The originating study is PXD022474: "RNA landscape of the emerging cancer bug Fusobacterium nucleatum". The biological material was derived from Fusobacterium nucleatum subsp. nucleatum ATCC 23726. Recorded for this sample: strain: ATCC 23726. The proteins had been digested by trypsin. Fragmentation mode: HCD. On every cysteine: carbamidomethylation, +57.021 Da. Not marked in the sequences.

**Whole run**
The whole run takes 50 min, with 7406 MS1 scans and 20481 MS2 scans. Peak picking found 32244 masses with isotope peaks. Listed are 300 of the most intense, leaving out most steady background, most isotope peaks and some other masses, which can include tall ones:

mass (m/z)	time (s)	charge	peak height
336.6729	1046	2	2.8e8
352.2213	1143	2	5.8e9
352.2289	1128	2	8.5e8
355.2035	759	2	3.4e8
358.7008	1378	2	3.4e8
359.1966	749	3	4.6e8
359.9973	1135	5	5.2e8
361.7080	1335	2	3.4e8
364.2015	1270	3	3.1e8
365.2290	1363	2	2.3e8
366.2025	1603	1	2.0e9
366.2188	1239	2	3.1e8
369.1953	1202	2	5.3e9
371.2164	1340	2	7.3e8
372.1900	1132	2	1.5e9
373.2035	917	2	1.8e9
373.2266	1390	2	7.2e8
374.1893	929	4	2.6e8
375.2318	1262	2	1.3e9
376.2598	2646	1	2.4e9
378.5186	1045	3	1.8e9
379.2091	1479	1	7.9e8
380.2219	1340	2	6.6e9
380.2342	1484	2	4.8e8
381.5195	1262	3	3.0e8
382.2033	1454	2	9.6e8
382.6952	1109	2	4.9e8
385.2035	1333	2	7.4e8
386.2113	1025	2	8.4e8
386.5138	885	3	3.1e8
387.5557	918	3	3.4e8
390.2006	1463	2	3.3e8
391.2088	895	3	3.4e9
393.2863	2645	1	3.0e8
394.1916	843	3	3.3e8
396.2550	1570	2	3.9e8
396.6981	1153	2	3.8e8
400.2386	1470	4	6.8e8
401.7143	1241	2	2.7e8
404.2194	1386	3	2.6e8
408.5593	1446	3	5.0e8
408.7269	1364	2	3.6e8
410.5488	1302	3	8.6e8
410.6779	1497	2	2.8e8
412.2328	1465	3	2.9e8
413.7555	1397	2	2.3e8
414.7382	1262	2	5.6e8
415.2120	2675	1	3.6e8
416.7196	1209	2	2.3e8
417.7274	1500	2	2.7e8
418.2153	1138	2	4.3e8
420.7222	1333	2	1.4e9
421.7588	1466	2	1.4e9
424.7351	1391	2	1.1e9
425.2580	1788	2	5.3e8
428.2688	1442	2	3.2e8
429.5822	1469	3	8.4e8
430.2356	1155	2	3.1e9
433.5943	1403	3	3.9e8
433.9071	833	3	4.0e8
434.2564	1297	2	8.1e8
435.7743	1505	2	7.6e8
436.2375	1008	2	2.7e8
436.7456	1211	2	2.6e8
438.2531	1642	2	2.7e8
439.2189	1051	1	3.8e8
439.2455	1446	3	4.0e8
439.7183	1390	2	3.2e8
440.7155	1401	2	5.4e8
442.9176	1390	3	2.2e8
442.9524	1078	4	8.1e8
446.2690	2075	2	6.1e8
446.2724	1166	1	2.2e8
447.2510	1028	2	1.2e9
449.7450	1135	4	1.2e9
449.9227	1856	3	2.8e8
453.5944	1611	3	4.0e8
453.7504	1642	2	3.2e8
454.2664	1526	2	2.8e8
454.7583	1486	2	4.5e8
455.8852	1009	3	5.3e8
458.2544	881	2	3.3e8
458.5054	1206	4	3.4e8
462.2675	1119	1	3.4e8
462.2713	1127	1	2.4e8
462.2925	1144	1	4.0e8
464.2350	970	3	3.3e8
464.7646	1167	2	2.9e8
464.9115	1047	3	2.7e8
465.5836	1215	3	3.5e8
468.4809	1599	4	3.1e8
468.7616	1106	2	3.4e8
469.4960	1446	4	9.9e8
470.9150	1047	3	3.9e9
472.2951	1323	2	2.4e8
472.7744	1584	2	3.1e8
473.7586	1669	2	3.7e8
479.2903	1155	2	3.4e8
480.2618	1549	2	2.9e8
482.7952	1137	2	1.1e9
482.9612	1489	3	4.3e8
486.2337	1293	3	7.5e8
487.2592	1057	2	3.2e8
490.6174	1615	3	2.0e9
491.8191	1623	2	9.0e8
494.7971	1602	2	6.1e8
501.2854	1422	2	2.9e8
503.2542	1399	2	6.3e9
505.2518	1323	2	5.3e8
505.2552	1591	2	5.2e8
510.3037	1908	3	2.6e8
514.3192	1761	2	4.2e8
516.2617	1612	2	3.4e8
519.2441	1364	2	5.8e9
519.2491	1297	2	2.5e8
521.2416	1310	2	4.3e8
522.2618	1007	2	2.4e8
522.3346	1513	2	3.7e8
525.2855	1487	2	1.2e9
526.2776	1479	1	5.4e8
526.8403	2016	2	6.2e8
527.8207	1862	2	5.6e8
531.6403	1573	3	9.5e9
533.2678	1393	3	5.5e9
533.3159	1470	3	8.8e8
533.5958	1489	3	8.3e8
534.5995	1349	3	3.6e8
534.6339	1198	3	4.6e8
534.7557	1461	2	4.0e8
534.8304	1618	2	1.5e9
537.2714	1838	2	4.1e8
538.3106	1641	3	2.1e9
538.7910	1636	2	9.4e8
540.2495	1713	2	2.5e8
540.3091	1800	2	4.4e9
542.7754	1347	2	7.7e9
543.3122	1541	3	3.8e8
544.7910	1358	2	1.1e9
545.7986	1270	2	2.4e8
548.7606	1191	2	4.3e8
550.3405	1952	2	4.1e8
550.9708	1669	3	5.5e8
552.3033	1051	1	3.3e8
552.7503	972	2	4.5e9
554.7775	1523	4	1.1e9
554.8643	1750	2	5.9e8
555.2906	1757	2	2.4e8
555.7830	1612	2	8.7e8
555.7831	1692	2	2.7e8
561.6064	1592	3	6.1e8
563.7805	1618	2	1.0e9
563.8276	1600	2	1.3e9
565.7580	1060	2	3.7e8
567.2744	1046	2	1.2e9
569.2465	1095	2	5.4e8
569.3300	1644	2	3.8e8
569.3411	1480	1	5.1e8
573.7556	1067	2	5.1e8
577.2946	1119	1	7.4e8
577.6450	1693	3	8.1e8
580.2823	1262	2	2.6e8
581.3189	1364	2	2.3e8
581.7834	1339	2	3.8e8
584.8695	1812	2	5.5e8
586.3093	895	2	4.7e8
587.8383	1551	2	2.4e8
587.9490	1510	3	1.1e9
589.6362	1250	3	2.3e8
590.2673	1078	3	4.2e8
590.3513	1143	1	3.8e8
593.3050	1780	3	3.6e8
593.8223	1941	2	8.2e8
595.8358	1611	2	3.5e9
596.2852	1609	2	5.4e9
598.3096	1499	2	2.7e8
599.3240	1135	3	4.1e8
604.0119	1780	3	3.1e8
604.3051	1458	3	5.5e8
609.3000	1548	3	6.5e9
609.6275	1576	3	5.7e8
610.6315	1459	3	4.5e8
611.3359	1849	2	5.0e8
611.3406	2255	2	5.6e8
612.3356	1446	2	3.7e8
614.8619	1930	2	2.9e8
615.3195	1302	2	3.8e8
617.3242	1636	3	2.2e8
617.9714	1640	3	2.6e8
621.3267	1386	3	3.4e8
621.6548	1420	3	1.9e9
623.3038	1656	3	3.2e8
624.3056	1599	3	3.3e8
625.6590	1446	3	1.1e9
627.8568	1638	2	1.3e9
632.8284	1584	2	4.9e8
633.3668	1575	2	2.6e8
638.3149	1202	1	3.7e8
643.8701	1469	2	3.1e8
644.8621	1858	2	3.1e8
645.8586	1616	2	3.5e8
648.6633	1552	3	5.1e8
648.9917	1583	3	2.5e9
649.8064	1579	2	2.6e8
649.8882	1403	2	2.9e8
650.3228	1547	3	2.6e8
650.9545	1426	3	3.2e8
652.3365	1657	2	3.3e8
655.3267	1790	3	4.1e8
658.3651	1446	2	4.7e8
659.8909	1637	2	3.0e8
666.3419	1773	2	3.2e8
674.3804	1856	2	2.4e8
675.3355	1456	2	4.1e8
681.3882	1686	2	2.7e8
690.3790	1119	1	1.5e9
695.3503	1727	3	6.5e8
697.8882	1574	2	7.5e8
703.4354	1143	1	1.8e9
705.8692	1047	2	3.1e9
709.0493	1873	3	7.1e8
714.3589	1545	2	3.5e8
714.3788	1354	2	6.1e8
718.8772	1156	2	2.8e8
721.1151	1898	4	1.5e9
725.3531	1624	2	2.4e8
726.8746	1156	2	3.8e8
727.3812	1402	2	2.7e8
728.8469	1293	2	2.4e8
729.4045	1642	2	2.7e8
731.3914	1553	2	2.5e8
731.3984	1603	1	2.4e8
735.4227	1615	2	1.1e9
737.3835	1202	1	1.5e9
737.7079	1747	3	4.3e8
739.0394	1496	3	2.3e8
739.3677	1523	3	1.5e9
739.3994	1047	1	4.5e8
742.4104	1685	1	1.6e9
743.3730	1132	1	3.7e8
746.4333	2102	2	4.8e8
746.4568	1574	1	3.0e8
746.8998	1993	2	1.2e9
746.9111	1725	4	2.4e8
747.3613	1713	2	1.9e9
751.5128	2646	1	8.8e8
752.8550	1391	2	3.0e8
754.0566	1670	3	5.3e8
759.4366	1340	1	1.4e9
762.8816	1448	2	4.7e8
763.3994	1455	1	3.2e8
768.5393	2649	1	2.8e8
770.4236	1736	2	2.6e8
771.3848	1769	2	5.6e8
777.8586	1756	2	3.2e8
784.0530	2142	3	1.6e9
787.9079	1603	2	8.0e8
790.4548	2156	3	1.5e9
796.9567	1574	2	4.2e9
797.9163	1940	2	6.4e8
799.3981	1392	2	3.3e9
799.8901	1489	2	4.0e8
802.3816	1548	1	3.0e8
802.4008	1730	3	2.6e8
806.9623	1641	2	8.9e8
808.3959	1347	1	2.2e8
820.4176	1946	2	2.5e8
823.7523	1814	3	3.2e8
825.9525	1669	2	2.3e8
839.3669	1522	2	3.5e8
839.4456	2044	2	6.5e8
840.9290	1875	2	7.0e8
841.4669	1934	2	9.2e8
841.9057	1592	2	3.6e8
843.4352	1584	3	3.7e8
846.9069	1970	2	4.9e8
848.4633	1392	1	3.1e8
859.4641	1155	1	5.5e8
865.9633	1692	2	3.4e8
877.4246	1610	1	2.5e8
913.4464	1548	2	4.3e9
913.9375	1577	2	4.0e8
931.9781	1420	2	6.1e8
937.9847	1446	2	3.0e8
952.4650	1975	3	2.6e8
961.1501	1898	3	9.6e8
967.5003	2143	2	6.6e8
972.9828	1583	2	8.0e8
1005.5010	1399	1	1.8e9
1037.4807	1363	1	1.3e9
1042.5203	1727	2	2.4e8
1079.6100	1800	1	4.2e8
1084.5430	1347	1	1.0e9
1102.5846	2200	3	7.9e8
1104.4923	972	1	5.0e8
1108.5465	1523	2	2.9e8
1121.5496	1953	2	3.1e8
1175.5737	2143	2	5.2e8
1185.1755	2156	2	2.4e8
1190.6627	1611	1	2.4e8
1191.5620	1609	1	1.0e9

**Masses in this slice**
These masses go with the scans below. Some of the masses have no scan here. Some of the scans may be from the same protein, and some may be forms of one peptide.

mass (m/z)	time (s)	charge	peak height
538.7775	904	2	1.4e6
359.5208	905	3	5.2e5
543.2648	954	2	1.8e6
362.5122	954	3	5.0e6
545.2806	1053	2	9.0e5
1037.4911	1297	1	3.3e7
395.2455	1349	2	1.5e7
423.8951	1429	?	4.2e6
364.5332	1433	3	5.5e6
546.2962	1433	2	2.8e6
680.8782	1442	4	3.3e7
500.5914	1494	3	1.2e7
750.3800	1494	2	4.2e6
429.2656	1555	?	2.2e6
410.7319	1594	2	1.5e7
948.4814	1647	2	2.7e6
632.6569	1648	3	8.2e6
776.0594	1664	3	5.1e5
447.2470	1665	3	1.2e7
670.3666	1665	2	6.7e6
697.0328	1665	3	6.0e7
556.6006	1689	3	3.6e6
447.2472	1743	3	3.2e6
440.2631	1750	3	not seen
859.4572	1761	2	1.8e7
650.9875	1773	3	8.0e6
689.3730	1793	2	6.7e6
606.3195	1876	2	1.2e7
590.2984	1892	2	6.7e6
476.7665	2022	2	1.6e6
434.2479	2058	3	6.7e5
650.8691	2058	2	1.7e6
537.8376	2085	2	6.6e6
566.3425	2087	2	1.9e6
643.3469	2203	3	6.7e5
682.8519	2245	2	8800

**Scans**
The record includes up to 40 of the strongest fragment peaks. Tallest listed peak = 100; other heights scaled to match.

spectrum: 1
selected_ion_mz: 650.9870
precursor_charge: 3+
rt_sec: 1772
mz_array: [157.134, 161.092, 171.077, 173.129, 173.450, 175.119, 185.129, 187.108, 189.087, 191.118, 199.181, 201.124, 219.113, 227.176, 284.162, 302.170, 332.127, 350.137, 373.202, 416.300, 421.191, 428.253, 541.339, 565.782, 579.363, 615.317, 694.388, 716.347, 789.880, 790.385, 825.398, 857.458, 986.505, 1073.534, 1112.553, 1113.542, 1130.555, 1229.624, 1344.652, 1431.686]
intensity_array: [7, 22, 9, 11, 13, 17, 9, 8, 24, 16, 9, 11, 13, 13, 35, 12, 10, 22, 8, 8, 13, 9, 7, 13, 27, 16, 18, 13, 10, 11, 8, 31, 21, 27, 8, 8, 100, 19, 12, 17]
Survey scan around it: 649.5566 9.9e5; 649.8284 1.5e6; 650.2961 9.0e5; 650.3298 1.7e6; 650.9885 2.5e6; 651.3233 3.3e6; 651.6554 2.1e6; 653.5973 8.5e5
Peak assignments:
y1 +R 175.119
y3 +LK 416.300
y4 +Y 579.363
y5 +D 694.388
y6 +Y 857.458
y7 +E 986.505
y8 +S 1073.534
y9 +G 1130.555
y9++ 565.782
y10 +V 1229.624
y10++ 615.317
y11 +D 1344.652
y12 +S 1431.686
y12++ 716.347
y13++ +F 789.880
y14++ +A 825.398
b2 +TS 189.087
b3 +L 302.170
y9-H2O 1112.553
b2-H2O 171.077
b3-H2O 284.162
a2 161.092
int. LA-CO 157.134
int. SL-CO 173.129
int. LA 185.129
int. AF-CO 191.118
int. SL 201.124
int. AF 219.113
int. FSD-H2O 332.127
int. FSD 350.137
y13++ isotope 790.385
Candidates, best first: {"TSLAFSDVGSEYDYLKR": "very high, 99%"}

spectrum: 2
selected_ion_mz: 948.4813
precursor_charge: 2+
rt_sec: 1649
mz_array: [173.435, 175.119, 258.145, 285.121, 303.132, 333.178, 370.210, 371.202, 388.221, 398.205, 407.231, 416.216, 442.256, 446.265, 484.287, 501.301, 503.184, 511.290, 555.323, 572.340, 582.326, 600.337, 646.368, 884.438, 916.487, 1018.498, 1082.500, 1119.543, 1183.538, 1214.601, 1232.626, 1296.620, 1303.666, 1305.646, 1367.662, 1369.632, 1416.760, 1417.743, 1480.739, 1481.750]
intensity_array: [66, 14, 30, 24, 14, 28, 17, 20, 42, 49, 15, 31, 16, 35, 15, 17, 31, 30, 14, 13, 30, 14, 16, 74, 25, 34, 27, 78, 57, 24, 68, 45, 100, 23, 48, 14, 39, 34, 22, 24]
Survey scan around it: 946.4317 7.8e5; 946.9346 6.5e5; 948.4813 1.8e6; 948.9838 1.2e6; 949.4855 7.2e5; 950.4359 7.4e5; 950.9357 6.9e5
Peak assignments:
y3 +PYK 407.231
y8 1082.500
y9 +T 1183.538
y10 +L 1296.620
y11 +A 1367.662
y12 +L 1480.739
b4 303.132
b5 +L 416.216
b7 +LA 600.337
y5-CH4SO 646.368
y8-CH4SO 1018.498
y9-CH4SO 1119.543
y10-CH4SO 1232.626
y11-CH4SO 1303.666
y12-CH4SO 1416.760
b4-H2O 285.121
b5-H2O 398.205
b6-H2O 511.290
b7-H2O 582.326
a5 388.221
a7 572.340
precursor-CH4SO++ 916.487
int. SGL 258.145
y12 isotope 1481.750
Candidates, best first: {"GTSGLLALTNEEM[Oxidation]RPYK": "high, 90%"}

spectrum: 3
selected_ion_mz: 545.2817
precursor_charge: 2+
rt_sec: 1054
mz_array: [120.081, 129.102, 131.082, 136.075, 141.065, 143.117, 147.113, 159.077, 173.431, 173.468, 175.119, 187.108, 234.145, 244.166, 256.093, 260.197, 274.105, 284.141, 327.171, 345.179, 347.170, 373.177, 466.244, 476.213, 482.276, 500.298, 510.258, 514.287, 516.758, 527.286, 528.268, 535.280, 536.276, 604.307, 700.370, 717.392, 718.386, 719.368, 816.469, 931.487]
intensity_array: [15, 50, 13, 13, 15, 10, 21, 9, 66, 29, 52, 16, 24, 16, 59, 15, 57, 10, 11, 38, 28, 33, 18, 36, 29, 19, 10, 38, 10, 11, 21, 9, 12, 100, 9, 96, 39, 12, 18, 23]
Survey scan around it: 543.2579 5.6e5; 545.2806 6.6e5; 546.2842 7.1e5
Peak assignments:
y1 +R 175.119
y3 +GD 347.170
y4 +E 476.213
y5 +K 604.307
y6 +I 717.392
y7 +V 816.469
y8 +D 931.487
y8++ 466.244
b2 +GT 159.077
b3 +D 274.105
b4 +V 373.177
y6-NH3 700.370
b2-H2O 141.065
b3-H2O 256.093
a2 131.082
a4 345.179
precursor-H2O++ 536.276
Candidates, best first: {"GTDVIKEGDR": "very high, 99%"}

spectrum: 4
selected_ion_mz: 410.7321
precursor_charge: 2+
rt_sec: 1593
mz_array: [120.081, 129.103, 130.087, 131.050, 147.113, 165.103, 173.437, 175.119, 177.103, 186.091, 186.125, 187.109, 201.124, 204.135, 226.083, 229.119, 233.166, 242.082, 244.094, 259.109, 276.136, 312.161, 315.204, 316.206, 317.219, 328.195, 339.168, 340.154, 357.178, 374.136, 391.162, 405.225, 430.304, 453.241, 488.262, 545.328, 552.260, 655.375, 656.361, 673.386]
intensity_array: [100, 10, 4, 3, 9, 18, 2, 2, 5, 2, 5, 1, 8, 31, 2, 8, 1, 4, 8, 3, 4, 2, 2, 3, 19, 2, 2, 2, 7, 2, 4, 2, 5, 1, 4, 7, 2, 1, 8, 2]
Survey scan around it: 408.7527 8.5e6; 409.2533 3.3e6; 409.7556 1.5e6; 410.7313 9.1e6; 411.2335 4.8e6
Peak assignments:
y1 +K 147.113
y2 +G 204.135
y3 +L 317.219
y4 +I 430.304
y5 +D 545.328
y6 +Q 673.386
b2 +FQ 276.136
b3 +D 391.162
y1-H2O 129.103
y1-NH3 130.087
y2-H2O 186.125
y2-NH3 187.109
y6-H2O 655.375
y6-NH3 656.361
y6-H2O++ 328.195
b2-NH3 259.109
b3-NH3 374.136
int. DI-CO 201.124
int. DI 229.119
int. QD 244.094
int. QDI 357.178
immonium F 120.081
Candidates, best first: {"FQDILGK": "very high, 99%"}

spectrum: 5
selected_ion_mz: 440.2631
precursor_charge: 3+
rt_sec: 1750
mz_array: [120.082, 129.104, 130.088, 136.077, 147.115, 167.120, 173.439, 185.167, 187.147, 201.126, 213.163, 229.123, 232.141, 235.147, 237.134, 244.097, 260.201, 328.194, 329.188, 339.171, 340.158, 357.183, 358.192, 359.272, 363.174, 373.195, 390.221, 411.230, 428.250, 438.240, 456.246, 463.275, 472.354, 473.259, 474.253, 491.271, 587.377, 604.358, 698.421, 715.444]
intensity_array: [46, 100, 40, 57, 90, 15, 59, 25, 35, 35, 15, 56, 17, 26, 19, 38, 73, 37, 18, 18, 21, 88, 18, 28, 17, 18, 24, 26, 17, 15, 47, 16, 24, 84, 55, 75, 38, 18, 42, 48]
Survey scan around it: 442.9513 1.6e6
Peak assignments:
y1 +K 147.115
y2 +I 260.201
y3 +V 359.272
y4 +L 472.354
y5 +D 587.377
y6 +Q 715.444
b3 +KFN 390.221
b4 +T 491.271
b5 +L 604.358
y1-H2O 129.104
y1-NH3 130.088
y6-NH3 698.421
b3-NH3 373.195
b4-H2O 473.259
b4-H2O++ 237.134
b6-NH3++ 358.192
a4 463.275
int. LV-CO 185.167
int. DL-CO 201.126
int. LV 213.163
int. DL 229.123
int. QD 244.097
int. DLV 328.194
int. NTL 329.188
int. LQD 357.183
int. FNT 363.174
immonium F 120.082
Candidates, best first: {"KFNTLQDLVIK": "very high, 99%"}

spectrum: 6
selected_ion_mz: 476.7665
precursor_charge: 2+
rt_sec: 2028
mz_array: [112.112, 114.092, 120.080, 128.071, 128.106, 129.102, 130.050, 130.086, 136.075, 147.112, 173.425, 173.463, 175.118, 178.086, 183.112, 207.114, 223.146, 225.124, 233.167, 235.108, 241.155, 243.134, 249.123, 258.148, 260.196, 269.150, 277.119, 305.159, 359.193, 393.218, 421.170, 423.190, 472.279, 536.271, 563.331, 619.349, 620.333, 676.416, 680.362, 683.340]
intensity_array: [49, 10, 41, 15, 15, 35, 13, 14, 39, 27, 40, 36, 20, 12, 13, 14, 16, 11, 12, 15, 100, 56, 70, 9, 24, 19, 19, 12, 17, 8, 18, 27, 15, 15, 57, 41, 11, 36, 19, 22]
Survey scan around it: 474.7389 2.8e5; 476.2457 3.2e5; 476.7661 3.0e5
Peak assignments:
y1 +K 147.112
y2 +I 260.196
y4 +RM[Oxidation] 563.331
y5 +L 676.416
b2 +EF 277.119
y1-H2O 129.102
y1-NH3 130.086
a2 249.123
immonium F 120.080
Candidates, best first: {"EFLRM[Oxidation]IK": "high, 95%"}

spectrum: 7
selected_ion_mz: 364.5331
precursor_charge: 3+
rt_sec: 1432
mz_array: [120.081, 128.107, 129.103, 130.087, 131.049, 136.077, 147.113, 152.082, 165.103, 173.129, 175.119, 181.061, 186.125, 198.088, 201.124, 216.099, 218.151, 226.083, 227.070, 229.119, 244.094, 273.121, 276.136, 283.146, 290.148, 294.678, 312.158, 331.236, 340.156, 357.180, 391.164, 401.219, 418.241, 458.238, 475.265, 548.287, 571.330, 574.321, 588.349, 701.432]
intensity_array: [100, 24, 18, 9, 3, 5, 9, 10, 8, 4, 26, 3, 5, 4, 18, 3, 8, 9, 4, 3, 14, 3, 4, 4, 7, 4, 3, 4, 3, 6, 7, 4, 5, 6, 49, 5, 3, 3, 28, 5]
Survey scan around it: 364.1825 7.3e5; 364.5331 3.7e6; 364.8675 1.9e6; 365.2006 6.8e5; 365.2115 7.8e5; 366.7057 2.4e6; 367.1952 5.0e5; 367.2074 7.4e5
Against scan 4, the neutral mass is about 271.13 Da heavier. Shared peaks include scan 4's b2 and b3. Shifted by that mass: scan 4's y1 to 418.241 (y3 here), y2 to 475.265 (y4 here), y3 to 588.349 (y5 here), y4 to 701.432 (y6 here).
Peak assignments:
y1 +R 175.119
y2 +D 290.148
y3 +K 418.241
y4 +G 475.265
y5 +L 588.349
y5++ 294.678
y6 +I 701.432
b2 +FQ 276.136
b3 +D 391.164
y2-NH3 273.121
y3-NH3 401.219
y4-NH3 458.238
int. GK 186.125
int. DI-CO 201.124
int. QD-CO 216.099
int. DI 229.119
int. QD 244.094
int. QDI 357.180
immonium F 120.081
Candidates, best first: {"FQDILGKDR": "very high, 99%"}

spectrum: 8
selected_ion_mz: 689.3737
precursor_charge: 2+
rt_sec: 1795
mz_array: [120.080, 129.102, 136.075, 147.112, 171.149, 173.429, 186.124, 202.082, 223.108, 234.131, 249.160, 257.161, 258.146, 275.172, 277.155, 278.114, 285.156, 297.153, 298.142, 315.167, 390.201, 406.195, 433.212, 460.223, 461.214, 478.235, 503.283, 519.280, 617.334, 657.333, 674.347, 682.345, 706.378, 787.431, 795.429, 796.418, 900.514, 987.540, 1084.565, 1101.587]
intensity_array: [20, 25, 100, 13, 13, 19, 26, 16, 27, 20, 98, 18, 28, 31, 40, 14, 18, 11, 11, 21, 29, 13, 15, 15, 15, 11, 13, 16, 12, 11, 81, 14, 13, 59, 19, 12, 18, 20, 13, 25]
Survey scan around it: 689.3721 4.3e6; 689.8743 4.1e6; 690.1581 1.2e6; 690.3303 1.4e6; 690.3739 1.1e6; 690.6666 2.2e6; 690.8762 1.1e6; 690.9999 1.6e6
Peak assignments:
y1 +K 147.112
y2 +Q 275.172
y3 +D 390.201
y4 +L 503.283
y5 +N 617.334
y6 +G 674.347
y7 +I 787.431
y8 +L 900.514
y9 +S 987.540
y10 +N 1101.587
b2 +LY 277.155
b4 +NS 478.235
y1-H2O 129.102
y2-H2O 257.161
y2-NH3 258.146
y6-NH3 657.333
y10-NH3 1084.565
b4-H2O 460.223
a2 249.160
int. NS 202.082
int. YN 278.114
int. IGN 285.156
int. NSL 315.167
immonium Y 136.075
Candidates, best first: {"LYNSLIGNLDQK": "very high, 99%"}

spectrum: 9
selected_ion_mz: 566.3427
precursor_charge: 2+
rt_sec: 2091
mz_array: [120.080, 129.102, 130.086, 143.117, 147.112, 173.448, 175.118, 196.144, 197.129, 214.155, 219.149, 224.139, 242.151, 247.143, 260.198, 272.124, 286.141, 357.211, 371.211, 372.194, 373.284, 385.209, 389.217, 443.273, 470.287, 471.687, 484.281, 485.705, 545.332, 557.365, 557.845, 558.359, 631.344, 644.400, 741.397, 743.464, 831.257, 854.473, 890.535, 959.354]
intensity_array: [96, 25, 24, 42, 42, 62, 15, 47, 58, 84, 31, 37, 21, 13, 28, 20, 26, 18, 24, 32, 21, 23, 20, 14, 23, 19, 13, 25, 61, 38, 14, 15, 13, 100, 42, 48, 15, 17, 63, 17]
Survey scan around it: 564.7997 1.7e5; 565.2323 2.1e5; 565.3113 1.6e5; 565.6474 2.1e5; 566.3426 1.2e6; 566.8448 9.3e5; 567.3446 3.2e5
Peak assignments:
y1 +K 147.112
y2 +I 260.198
y3 +L 373.284
y5 +GD 545.332
y6 +V 644.400
y7 +V 743.464
y8 +F 890.535
b2 +QL 242.151
b3 +F 389.217
y1-H2O 129.102
y1-NH3 130.086
b2-H2O 224.139
b3-H2O 371.211
b3-NH3 372.194
b7-H2O 741.397
b8-H2O 854.473
a2 214.155
int. FV-CO 219.149
int. FV 247.143
int. VGD 272.124
int. GDL 286.141
int. VGDL 385.209
immonium F 120.080
Candidates, best first: {"QLFVVGDLIK": "very high, 99%"}

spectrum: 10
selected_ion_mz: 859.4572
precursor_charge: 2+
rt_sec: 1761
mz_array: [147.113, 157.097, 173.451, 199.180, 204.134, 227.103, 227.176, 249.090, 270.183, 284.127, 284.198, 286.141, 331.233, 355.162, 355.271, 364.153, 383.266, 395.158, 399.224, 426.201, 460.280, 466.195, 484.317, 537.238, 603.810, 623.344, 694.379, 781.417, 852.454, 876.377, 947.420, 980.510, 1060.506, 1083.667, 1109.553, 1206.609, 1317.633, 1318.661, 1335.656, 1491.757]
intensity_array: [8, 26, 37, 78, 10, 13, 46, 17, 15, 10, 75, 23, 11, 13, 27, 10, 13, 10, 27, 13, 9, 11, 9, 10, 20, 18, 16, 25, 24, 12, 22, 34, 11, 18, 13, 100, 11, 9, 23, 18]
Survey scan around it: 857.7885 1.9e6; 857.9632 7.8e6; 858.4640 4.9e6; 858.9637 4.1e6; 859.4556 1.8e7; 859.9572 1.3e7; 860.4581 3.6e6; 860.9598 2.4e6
Peak assignments:
y1 +K 147.113
y3 +AI 331.233
y4 +E 460.280
y5 +Y 623.344
y6 +A 694.379
y7 +S 781.417
y8 +A 852.454
y10 +GA 980.510
y11 +E 1109.553
y12 +P 1206.609
y12++ 603.810
y13 +E 1335.656
y15 +GV 1491.757
b2 +II 227.176
b3 +G 284.198
b4 +V 383.266
y13-H2O 1317.633
a2 199.180
a4 355.271
int. GV 157.097
int. EP 227.103
int. IGV 270.183
int. PEG 284.127
int. GVE 286.141
int. PEGA 355.162
int. AYE 364.153
int. IGVE 399.224
int. PEGAA 426.201
Candidates, best first: {"IIGVEPEGAASAYEAIK": "very high, 99%"}

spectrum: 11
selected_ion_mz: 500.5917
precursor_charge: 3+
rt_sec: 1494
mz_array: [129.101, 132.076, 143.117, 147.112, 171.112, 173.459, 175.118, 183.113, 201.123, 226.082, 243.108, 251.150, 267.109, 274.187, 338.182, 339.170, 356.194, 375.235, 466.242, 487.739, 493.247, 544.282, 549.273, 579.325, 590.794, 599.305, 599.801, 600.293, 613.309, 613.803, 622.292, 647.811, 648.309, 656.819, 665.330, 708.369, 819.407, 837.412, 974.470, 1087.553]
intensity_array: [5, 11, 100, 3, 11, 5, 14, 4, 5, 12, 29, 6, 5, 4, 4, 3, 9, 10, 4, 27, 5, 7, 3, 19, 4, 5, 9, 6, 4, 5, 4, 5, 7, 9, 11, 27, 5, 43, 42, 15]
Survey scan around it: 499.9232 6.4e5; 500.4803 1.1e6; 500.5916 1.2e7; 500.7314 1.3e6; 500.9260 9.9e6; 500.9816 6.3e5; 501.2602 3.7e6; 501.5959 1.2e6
Peak assignments:
y1 +R 175.118
y2 +V 274.187
y3 +T 375.235
y5 +GF 579.325
y6 +E 708.369
y7 +E 837.412
y8 +H 974.470
y8++ 487.739
y9 +L 1087.553
y9++ 544.282
y11++ +NQ 665.330
b2 +GI 171.112
y7-H2O 819.407
y10-H2O++ 599.305
y10-NH3++ 599.801
y11-NH3++ 656.819
a2 143.117
int. TV-H2O 183.113
int. TV 201.123
int. NQ 243.108
int. LH 251.150
int. HE 267.109
int. INQ 356.194
Candidates, best first: {"GINQLHEEGFTVR": "very high, 99%"}

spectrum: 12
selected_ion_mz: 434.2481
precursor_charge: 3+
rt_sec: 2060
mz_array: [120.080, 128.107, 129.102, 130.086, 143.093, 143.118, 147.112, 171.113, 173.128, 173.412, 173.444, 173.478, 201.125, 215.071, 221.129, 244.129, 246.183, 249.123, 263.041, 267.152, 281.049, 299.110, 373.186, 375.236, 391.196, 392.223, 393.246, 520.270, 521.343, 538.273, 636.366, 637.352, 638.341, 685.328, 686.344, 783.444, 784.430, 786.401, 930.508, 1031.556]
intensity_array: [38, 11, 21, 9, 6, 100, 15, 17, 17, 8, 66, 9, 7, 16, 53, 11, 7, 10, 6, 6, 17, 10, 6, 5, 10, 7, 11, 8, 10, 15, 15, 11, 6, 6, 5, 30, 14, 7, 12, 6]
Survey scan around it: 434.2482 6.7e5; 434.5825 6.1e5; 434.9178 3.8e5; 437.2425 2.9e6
Peak assignments:
y1 +K 147.112
y2 +V 246.183
y3 +F 393.246
y4 +K 521.343
y5 +D 636.366
y6 +F 783.444
y6++ 392.223
y7 +F 930.508
y8 +T 1031.556
b2 +GL 171.113
y1-H2O 129.102
y1-NH3 130.086
y3-H2O 375.236
a2 143.118
int. VT-CO 173.128
int. VT 201.125
int. TF-CO 221.129
int. DK 244.129
int. TF 249.123
int. FDK 391.196
immonium F 120.080
Candidates, best first: {"GLVTFFDKFVK": "very high, 99%"}

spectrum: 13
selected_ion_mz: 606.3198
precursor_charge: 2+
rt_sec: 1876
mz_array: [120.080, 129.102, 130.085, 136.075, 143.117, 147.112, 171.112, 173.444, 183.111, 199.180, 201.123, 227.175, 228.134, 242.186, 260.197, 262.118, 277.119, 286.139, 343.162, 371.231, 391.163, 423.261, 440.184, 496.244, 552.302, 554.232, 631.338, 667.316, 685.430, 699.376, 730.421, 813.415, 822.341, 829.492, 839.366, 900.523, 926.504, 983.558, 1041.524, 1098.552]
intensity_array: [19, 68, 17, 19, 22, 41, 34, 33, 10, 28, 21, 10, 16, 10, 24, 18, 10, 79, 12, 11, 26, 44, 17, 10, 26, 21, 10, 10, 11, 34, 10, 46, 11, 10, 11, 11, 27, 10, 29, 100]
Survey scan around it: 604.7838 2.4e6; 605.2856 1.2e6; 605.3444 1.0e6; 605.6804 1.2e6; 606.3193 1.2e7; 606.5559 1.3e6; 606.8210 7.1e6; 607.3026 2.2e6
Peak assignments:
y1 +K 147.112
y2 +I 260.197
y3 +Y 423.261
y4 +E 552.302
y5 +F 699.376
y6 +N 813.415
y7 +L 926.504
y8 +D 1041.524
y9 +G 1098.552
b2 +IG 171.112
b3 +D 286.139
y1-H2O 129.102
y1-NH3 130.085
y2-H2O 242.186
b5-NH3 496.244
a2 143.117
int. LN 228.134
int. NF 262.118
int. FE 277.119
int. DLN 343.162
int. NFE 391.163
int. FEY 440.184
immonium F 120.080
immonium Y 136.075
Candidates, best first: {"IGDLNFEYIK": "very high, 99%"}

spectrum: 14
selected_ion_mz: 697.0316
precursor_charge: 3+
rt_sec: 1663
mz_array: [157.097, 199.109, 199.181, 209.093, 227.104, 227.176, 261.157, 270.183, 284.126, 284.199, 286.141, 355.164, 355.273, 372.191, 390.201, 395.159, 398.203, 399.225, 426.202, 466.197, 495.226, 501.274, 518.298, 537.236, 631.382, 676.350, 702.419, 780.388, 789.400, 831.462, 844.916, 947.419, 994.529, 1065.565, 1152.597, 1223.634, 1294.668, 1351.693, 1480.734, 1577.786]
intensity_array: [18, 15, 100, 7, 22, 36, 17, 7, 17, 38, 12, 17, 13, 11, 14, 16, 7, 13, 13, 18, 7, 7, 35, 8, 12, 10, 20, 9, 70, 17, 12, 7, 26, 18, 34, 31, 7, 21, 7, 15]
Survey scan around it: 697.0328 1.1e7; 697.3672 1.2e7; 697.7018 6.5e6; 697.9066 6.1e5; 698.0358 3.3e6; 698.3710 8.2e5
Compared with scan 10, the neutral mass is about 371.17 Da heavier. Recurring here: scan 10's b2 and b3. Moved by the same mass: scan 10's y1 to 518.298 (y4 here), y3 to 702.419 (y6 here), y4 to 831.462 (y7 here), y5 to 994.529 (y8 here), y6 to 1065.565 (y9 here).
Peak assignments:
y2 +NK 261.157
y3 +E 390.201
y4 +K 518.298
y5 +I 631.382
y6 +A 702.419
y7 +E 831.462
y8 +Y 994.529
y9 +A 1065.565
y10 +S 1152.597
y11 +A 1223.634
y12 +A 1294.668
y13 +G 1351.693
y13++ 676.350
y14 +E 1480.734
y15 +P 1577.786
y15++ 789.400
b2 +II 227.176
b3 +G 284.199
y3-H2O 372.191
y4-NH3 501.274
y15-H2O++ 780.388
y16-H2O++ 844.916
a2 199.181
int. GV 157.097
int. EP-CO 199.109
int. EP-H2O 209.093
int. EP 227.104
int. IGV 270.183
int. PEG 284.126
int. GVE 286.141
int. PEGA 355.164
int. IGVE 399.225
int. PEGAA 426.202
Candidates, best first: {"IIGVEPEGAASAYEAIKENK": "very high, 99%"}

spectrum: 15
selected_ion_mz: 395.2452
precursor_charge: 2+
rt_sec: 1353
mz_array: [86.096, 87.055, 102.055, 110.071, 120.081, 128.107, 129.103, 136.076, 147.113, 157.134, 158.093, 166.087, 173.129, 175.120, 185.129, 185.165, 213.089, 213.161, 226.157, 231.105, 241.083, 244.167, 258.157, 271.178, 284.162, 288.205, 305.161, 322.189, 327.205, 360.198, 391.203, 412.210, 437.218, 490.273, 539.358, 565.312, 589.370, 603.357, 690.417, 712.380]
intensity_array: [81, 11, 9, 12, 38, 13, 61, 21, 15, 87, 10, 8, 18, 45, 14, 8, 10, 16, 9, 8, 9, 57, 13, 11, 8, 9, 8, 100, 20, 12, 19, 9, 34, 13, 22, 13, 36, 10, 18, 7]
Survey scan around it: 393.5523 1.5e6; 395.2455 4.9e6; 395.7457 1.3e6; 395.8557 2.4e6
Peak assignments:
y1 +R 175.120
y2 +L 288.205
y5 +STI 589.370
y6 +T 690.417
y1-NH3 158.093
y2-NH3 271.178
a2 173.129
immonium L/I 86.096
Candidates, best first: {"VTSTILR": "high, 95%"}

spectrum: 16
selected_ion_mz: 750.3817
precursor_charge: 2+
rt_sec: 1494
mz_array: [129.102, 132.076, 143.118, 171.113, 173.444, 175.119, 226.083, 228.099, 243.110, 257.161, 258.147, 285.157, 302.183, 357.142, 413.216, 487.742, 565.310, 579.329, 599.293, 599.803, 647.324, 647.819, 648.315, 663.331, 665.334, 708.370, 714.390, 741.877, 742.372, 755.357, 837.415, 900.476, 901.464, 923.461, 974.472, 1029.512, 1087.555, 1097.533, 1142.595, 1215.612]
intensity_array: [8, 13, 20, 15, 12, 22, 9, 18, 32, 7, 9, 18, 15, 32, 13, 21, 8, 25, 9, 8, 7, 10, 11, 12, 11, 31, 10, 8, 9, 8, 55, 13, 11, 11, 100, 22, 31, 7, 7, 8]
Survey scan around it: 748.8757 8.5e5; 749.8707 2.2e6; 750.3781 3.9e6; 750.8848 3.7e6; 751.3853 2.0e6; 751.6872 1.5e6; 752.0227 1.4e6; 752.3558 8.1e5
Same neutral mass as scan 11, in a different charge state and at about the same time. The peaks in common include that scan's y1, y5, y6, y7, y8, y8++, y9 and y11++.
Peak assignments:
y1 +R 175.119
y5 579.329
y6 +E 708.370
y7 +E 837.415
y8 +H 974.472
y8++ 487.742
y9 +L 1087.555
y10 +Q 1215.612
y11++ +N 665.334
b2 +GI 171.113
b3 +N 285.157
b4 +Q 413.216
b12++ 663.331
y10-NH3++ 599.803
a2 143.118
a3 257.161
precursor-NH3++ 741.877
int. NQ 243.110
precursor-NH3++ isotope 742.372
Candidates, best first: {"GINQLHEEGFTVR": "very high, 99%"}

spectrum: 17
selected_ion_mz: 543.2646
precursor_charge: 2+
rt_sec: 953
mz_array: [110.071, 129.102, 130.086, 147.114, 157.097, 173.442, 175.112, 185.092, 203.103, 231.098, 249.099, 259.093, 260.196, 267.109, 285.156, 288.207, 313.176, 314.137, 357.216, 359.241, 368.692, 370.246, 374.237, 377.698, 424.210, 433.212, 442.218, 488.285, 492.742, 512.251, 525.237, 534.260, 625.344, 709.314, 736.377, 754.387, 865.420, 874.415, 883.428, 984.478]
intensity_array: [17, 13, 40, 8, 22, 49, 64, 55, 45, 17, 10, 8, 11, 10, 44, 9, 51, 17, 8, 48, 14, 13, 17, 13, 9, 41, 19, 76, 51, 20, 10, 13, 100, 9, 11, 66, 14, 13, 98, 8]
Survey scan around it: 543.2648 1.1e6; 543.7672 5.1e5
Peak assignments:
y2 +LR 288.207
y3 +A 359.241
y4 +E 488.285
y5 +H 625.344
y5++ 313.176
y6 +E 754.387
y6++ 377.698
y7 +E 883.428
y7++ 442.218
y8 +T 984.478
y8++ 492.742
b2 +TT 203.103
y6-H2O 736.377
y6-H2O++ 368.692
y7-H2O 865.420
y7-H2O++ 433.212
b2-H2O 185.092
b3-H2O 314.137
precursor-H2O++ 534.260
int. TE 231.098
int. EH-H2O 249.099
int. EE 259.093
int. EH 267.109
immonium H 110.071
Candidates, best first: {"TTEEHEALR": "very high, 99%"}

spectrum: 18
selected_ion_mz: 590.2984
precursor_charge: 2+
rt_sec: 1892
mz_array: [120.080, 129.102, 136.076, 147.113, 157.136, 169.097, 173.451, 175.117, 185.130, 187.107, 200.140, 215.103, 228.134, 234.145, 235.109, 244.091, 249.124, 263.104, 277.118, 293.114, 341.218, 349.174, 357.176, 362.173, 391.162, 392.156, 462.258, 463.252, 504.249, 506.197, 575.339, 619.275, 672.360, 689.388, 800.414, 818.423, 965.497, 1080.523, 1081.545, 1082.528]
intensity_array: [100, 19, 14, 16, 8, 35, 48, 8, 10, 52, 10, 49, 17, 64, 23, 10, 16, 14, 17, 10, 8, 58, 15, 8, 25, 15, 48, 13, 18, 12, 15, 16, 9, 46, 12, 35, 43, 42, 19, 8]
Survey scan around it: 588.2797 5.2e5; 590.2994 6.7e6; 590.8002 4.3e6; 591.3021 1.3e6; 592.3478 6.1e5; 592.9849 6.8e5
Peak assignments:
y1 +K 147.113
y2 +S 234.145
y3 +D 349.174
y4 +I 462.258
y5 +L 575.339
y6 +N 689.388
y7 +E 818.423
y8 +F 965.497
y9 +D 1080.523
b2 +VD 215.103
b3 +F 362.173
y1-H2O 129.102
y6-NH3 672.360
y7-H2O 800.414
a2 187.107
int. NL-CO 200.140
int. NL 228.134
int. DF-CO 235.109
int. EN 244.091
int. FE-CO 249.124
int. DF 263.104
int. FE 277.118
int. NLI 341.218
int. ENL 357.176
int. FEN 391.162
int. FENL 504.249
immonium F 120.080
Candidates, best first: {"VDFENLIDSK": "very high, 99%"}

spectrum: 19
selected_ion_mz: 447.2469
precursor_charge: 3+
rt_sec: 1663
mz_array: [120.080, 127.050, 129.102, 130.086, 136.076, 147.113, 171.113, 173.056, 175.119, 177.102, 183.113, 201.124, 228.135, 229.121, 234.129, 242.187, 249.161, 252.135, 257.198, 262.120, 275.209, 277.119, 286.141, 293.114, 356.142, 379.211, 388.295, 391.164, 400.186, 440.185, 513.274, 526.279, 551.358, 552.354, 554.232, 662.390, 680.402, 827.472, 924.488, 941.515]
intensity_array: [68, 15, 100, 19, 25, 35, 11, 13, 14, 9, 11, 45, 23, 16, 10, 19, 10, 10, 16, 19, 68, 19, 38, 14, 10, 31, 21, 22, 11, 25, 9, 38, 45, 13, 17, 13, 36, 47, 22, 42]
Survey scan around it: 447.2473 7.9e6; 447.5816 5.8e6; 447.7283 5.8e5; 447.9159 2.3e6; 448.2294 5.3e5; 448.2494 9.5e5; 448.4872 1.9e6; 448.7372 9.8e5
Compared with scan 13, this peptide measures about 128.09 Da heavier. Shared peaks include that scan's b2, b3 and y1. Shifted by that mass: scan 13's y2 to 388.295 (y3 here), y3 to 551.358 (y4 here), y4 to 680.402 (y5 here), y5 to 827.472 (y6 here), y6 to 941.515 (y7 here).
Peak assignments:
y1 +K 147.113
y2 +K 275.209
y3 +I 388.295
y4 +Y 551.358
y5 +E 680.402
y6 +F 827.472
y7 +N 941.515
b2 +IG 171.113
b3 +D 286.141
b5 +LN 513.274
y1-H2O 129.102
y1-NH3 130.086
y2-H2O 257.198
y5-H2O 662.390
y7-NH3 924.488
int. GD 173.056
int. DL-CO 201.124
int. LN 228.135
int. DL 229.121
int. IK 242.187
int. NF 262.120
int. FE 277.119
int. EY 293.114
int. NFE 391.164
int. GDLN 400.186
int. FEY 440.185
immonium F 120.080
immonium Y 136.076
Candidates, best first: {"IGDLNFEYIKK": "very high, 99%"}

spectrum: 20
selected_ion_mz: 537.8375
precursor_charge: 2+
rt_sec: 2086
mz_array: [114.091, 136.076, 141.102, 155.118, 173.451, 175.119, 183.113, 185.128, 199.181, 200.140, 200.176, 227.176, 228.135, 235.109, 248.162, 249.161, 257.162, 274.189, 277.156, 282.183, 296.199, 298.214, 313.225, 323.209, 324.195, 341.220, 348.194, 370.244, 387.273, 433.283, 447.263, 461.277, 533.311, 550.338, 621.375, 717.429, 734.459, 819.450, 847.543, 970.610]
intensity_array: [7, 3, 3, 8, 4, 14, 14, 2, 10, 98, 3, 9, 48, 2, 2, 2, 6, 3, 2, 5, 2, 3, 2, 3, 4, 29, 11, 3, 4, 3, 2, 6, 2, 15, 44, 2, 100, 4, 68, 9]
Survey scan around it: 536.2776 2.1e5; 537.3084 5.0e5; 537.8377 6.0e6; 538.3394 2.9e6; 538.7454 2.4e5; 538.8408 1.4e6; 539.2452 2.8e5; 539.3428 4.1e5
Peak assignments:
y1 +R 175.119
y2 +V 274.189
y3 +I 387.273
y4 +Y 550.338
y5 +A 621.375
y6 +I 734.459
y7 +I 847.543
b2 +NL 228.135
b3 +I 341.220
y2-NH3 257.162
y3-NH3 370.244
y4-NH3 533.311
y6-NH3 717.429
b3-H2O 323.209
b3-NH3 324.195
a2 200.140
a3 313.225
int. IA 185.128
int. LI-CO 199.181
int. LI 227.176
int. AY 235.109
int. YI-CO 249.161
int. YI 277.156
int. IIA 298.214
int. IAY 348.194
int. AYIV 447.263
int. IIAY 461.277
immonium Y 136.076
Candidates, best first: {"NLIIAYIVR": "high, 85%", "NLLIAYIVR": "very low, 15%"}
The sequence fits with Ile and with Leu.

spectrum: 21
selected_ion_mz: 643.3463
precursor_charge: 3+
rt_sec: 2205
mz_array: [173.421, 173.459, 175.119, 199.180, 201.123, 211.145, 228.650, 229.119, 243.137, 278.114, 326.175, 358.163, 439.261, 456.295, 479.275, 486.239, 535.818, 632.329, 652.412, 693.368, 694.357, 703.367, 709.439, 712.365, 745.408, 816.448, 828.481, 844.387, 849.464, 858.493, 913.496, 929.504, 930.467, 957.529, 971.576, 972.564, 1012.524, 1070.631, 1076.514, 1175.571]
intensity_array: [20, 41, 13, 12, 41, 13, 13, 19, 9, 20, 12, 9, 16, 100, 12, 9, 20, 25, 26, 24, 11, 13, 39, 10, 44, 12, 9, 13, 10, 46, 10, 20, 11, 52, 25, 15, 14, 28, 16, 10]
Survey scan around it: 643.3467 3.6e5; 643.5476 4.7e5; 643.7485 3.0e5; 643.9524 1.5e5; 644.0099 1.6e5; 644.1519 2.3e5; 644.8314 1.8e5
Peak assignments:
y5 632.329
y6 +I 745.408
y7 +L 858.493
y8 +I 971.576
b2 +DL 229.119
y4-H2O++ 243.137
a2 201.123
Candidates, best first: {"DLSLEGNDIILIEQDIK": "high, 90%"}

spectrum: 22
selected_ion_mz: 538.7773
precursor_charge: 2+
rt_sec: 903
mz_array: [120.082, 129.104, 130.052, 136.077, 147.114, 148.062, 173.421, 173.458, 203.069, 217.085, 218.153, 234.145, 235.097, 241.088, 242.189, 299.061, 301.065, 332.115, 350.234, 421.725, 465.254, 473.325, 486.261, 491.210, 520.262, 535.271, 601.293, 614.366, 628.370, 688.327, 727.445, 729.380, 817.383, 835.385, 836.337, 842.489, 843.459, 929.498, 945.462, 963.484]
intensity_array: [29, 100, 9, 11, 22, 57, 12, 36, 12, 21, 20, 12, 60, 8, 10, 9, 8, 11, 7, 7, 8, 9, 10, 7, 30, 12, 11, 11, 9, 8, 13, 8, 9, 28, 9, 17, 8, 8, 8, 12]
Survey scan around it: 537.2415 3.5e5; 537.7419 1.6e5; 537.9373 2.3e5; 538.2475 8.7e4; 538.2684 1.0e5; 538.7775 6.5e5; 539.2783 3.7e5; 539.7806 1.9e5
Peak assignments:
y1 +E 148.062
y2 +S 235.097
y7 835.385
y8 +K 963.484
b2 +LK 242.189
b5 +KEE 628.370
b6 +V 727.445
b8 +DS 929.498
b8++ 465.254
y1-H2O 130.052
y2-H2O 217.085
y3-H2O 332.115
y8-H2O 945.462
int. KEEV 486.261
Candidates, best first: {"LKKEEVDSE": "very high, 98%"}

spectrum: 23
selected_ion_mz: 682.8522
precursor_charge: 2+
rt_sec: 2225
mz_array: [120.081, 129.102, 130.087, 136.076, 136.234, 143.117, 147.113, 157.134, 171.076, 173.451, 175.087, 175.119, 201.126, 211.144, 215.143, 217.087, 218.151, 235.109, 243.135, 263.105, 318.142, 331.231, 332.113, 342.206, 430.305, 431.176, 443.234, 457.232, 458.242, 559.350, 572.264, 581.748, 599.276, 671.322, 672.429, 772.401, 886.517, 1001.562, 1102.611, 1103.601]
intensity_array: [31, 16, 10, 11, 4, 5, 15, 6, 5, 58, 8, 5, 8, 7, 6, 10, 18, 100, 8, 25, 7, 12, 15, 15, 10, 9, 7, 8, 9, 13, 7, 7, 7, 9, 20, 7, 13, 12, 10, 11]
Peak assignments:
y1 +K 147.113
y2 +A 218.151
y3 +I 331.231
y4 +V 430.305
y5 +E 559.350
y6 +I 672.429
y8 +DV 886.517
y9 +D 1001.562
y10 +T 1102.611
b2 +DF 263.105
y1-H2O 129.102
y1-NH3 130.087
y2-NH3 201.126
a2 235.109
int. IE 243.135
int. TDD 332.113
int. VIE 342.206
int. DVIE 457.232
immonium F 120.081
Candidates, best first: {"DFTDDVIEVIAK": "very high, 99%"}

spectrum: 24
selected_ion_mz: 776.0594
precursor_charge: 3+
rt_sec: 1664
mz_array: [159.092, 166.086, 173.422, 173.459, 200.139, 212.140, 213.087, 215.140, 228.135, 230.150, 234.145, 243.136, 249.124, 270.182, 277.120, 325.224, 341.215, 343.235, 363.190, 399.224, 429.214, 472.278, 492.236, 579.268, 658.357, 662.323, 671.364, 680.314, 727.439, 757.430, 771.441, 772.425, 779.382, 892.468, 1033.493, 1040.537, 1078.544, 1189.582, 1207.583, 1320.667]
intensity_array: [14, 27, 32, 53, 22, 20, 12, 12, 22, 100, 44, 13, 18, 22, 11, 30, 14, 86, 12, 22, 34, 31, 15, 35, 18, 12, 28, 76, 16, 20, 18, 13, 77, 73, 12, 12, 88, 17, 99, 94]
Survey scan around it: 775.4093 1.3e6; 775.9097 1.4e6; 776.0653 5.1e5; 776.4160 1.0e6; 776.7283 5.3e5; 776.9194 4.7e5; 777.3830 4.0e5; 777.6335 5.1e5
Peak assignments:
y2 +SK 234.145
y17++ 1040.537
b10 1207.583
b10-H2O 1189.582
immonium W 159.092
Candidates, best first: {"VM[Oxidation]TIFIENDKKEEWAELSK": "low, 60%"}

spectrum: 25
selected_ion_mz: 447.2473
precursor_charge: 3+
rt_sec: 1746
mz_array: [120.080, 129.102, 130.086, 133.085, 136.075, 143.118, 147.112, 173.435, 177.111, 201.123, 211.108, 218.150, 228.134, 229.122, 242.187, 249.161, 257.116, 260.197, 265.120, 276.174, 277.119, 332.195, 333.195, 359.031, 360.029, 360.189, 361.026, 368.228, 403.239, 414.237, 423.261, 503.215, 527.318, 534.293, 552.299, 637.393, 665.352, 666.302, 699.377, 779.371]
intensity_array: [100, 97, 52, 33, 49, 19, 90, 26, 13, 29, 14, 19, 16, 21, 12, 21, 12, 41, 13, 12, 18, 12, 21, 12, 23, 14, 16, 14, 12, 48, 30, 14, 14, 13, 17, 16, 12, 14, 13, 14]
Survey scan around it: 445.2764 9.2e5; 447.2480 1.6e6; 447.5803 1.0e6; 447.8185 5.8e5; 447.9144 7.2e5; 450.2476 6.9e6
Relative to scan 13, the neutral mass is about 128.10 Da heavier. Shared peaks include scan 13's y1, y2, y3, y4 and y5. Moved by the same mass: that scan's b3 to 414.237 (b4 here).
Peak assignments:
y1 +K 147.112
y2 +I 260.197
y3 +Y 423.261
y4 +E 552.299
y5 +F 699.377
b2 +KI 242.187
b4 +GD 414.237
b5 +L 527.318
y1-H2O 129.102
y1-NH3 130.086
y4-H2O 534.293
int. LN 228.134
int. FE 277.119
immonium F 120.080
immonium Y 136.075
Candidates, best first: {"KIGDLNFEYIK": "very high, 99%"}

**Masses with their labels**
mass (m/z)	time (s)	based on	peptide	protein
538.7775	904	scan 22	LKKEEVDSE	spoVK
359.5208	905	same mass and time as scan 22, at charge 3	LKKEEVDSE	spoVK
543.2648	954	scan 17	TTEEHEALR	bcd
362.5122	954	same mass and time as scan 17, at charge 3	TTEEHEALR	bcd
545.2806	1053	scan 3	GTDVIKEGDR	trkA
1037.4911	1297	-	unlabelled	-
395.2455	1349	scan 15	VTSTILR	spoVK
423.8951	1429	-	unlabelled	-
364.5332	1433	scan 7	FQDILGKDR	trkA
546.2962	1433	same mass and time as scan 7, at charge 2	FQDILGKDR	trkA
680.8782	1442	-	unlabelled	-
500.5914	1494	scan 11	GINQLHEEGFTVR	spoVK
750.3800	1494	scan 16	GINQLHEEGFTVR	spoVK
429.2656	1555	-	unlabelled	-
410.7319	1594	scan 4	FQDILGK	trkA
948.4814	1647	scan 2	GTSGLLALTNEEM[Oxidation]RPYK	rnfC
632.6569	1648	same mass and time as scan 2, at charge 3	GTSGLLALTNEEM[Oxidation]RPYK	rnfC
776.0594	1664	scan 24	VM[Oxidation]TIFIENDKKEEWAELSK (uncertain)	rnfC, if the peptide is right
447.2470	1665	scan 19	IGDLNFEYIKK	ilvA
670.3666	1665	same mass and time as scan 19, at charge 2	IGDLNFEYIKK	ilvA
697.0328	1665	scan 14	IIGVEPEGAASAYEAIKENK	ilvA
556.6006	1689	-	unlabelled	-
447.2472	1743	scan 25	KIGDLNFEYIK	ilvA
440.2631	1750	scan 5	KFNTLQDLVIK	pepD2
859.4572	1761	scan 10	IIGVEPEGAASAYEAIK	ilvA
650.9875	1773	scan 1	TSLAFSDVGSEYDYLKR	spoVK
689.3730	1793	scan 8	LYNSLIGNLDQK	spoVK
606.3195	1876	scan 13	IGDLNFEYIK	ilvA
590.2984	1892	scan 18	VDFENLIDSK	spoVK
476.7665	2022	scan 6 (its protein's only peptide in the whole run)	EFLRM[Oxidation]IK	Pyridoxamine 5'-phosphate oxidase family protein (A0A3P1VMI4) (rests on one peptide)
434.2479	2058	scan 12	GLVTFFDKFVK	pepD2
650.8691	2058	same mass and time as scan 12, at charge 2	GLVTFFDKFVK	pepD2
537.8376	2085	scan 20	NLIIAYIVR	trkA
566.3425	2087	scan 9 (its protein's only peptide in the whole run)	QLFVVGDLIK	rplD (rests on one peptide)
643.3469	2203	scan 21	DLSLEGNDIILIEQDIK	trkA
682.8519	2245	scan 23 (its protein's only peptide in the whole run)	DFTDDVIEVIAK	miaB (rests on one peptide)

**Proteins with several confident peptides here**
- Scans 1, 8, 11, 15, 16, 18 and 22: 6 peptides of ATPase, AAA family (spoVK, D5RFJ7). These scans cover residues 164-173, 223-229, 322-363 and 380-388 of its 388 residues.
- Scans 3, 4, 7, 20 and 21: 5 peptides of Trk system potassium uptake protein TrkA (trkA, D5RB08). These scans cover residues 18-34, 217-225, 407-415 and 424-433 of its 452 residues.
- Scans 5 and 12: 2 peptides of Putative dipeptidase (pepD2, D5RFX7). These scans cover residues 194-204 and 283-293 of its 452 residues.
- Scans 10, 13, 14, 19 and 25: 5 peptides of threonine ammonia-lyase (ilvA, D5RDB3). These scans cover residues 198-217 and 235-246 of its 404 residues.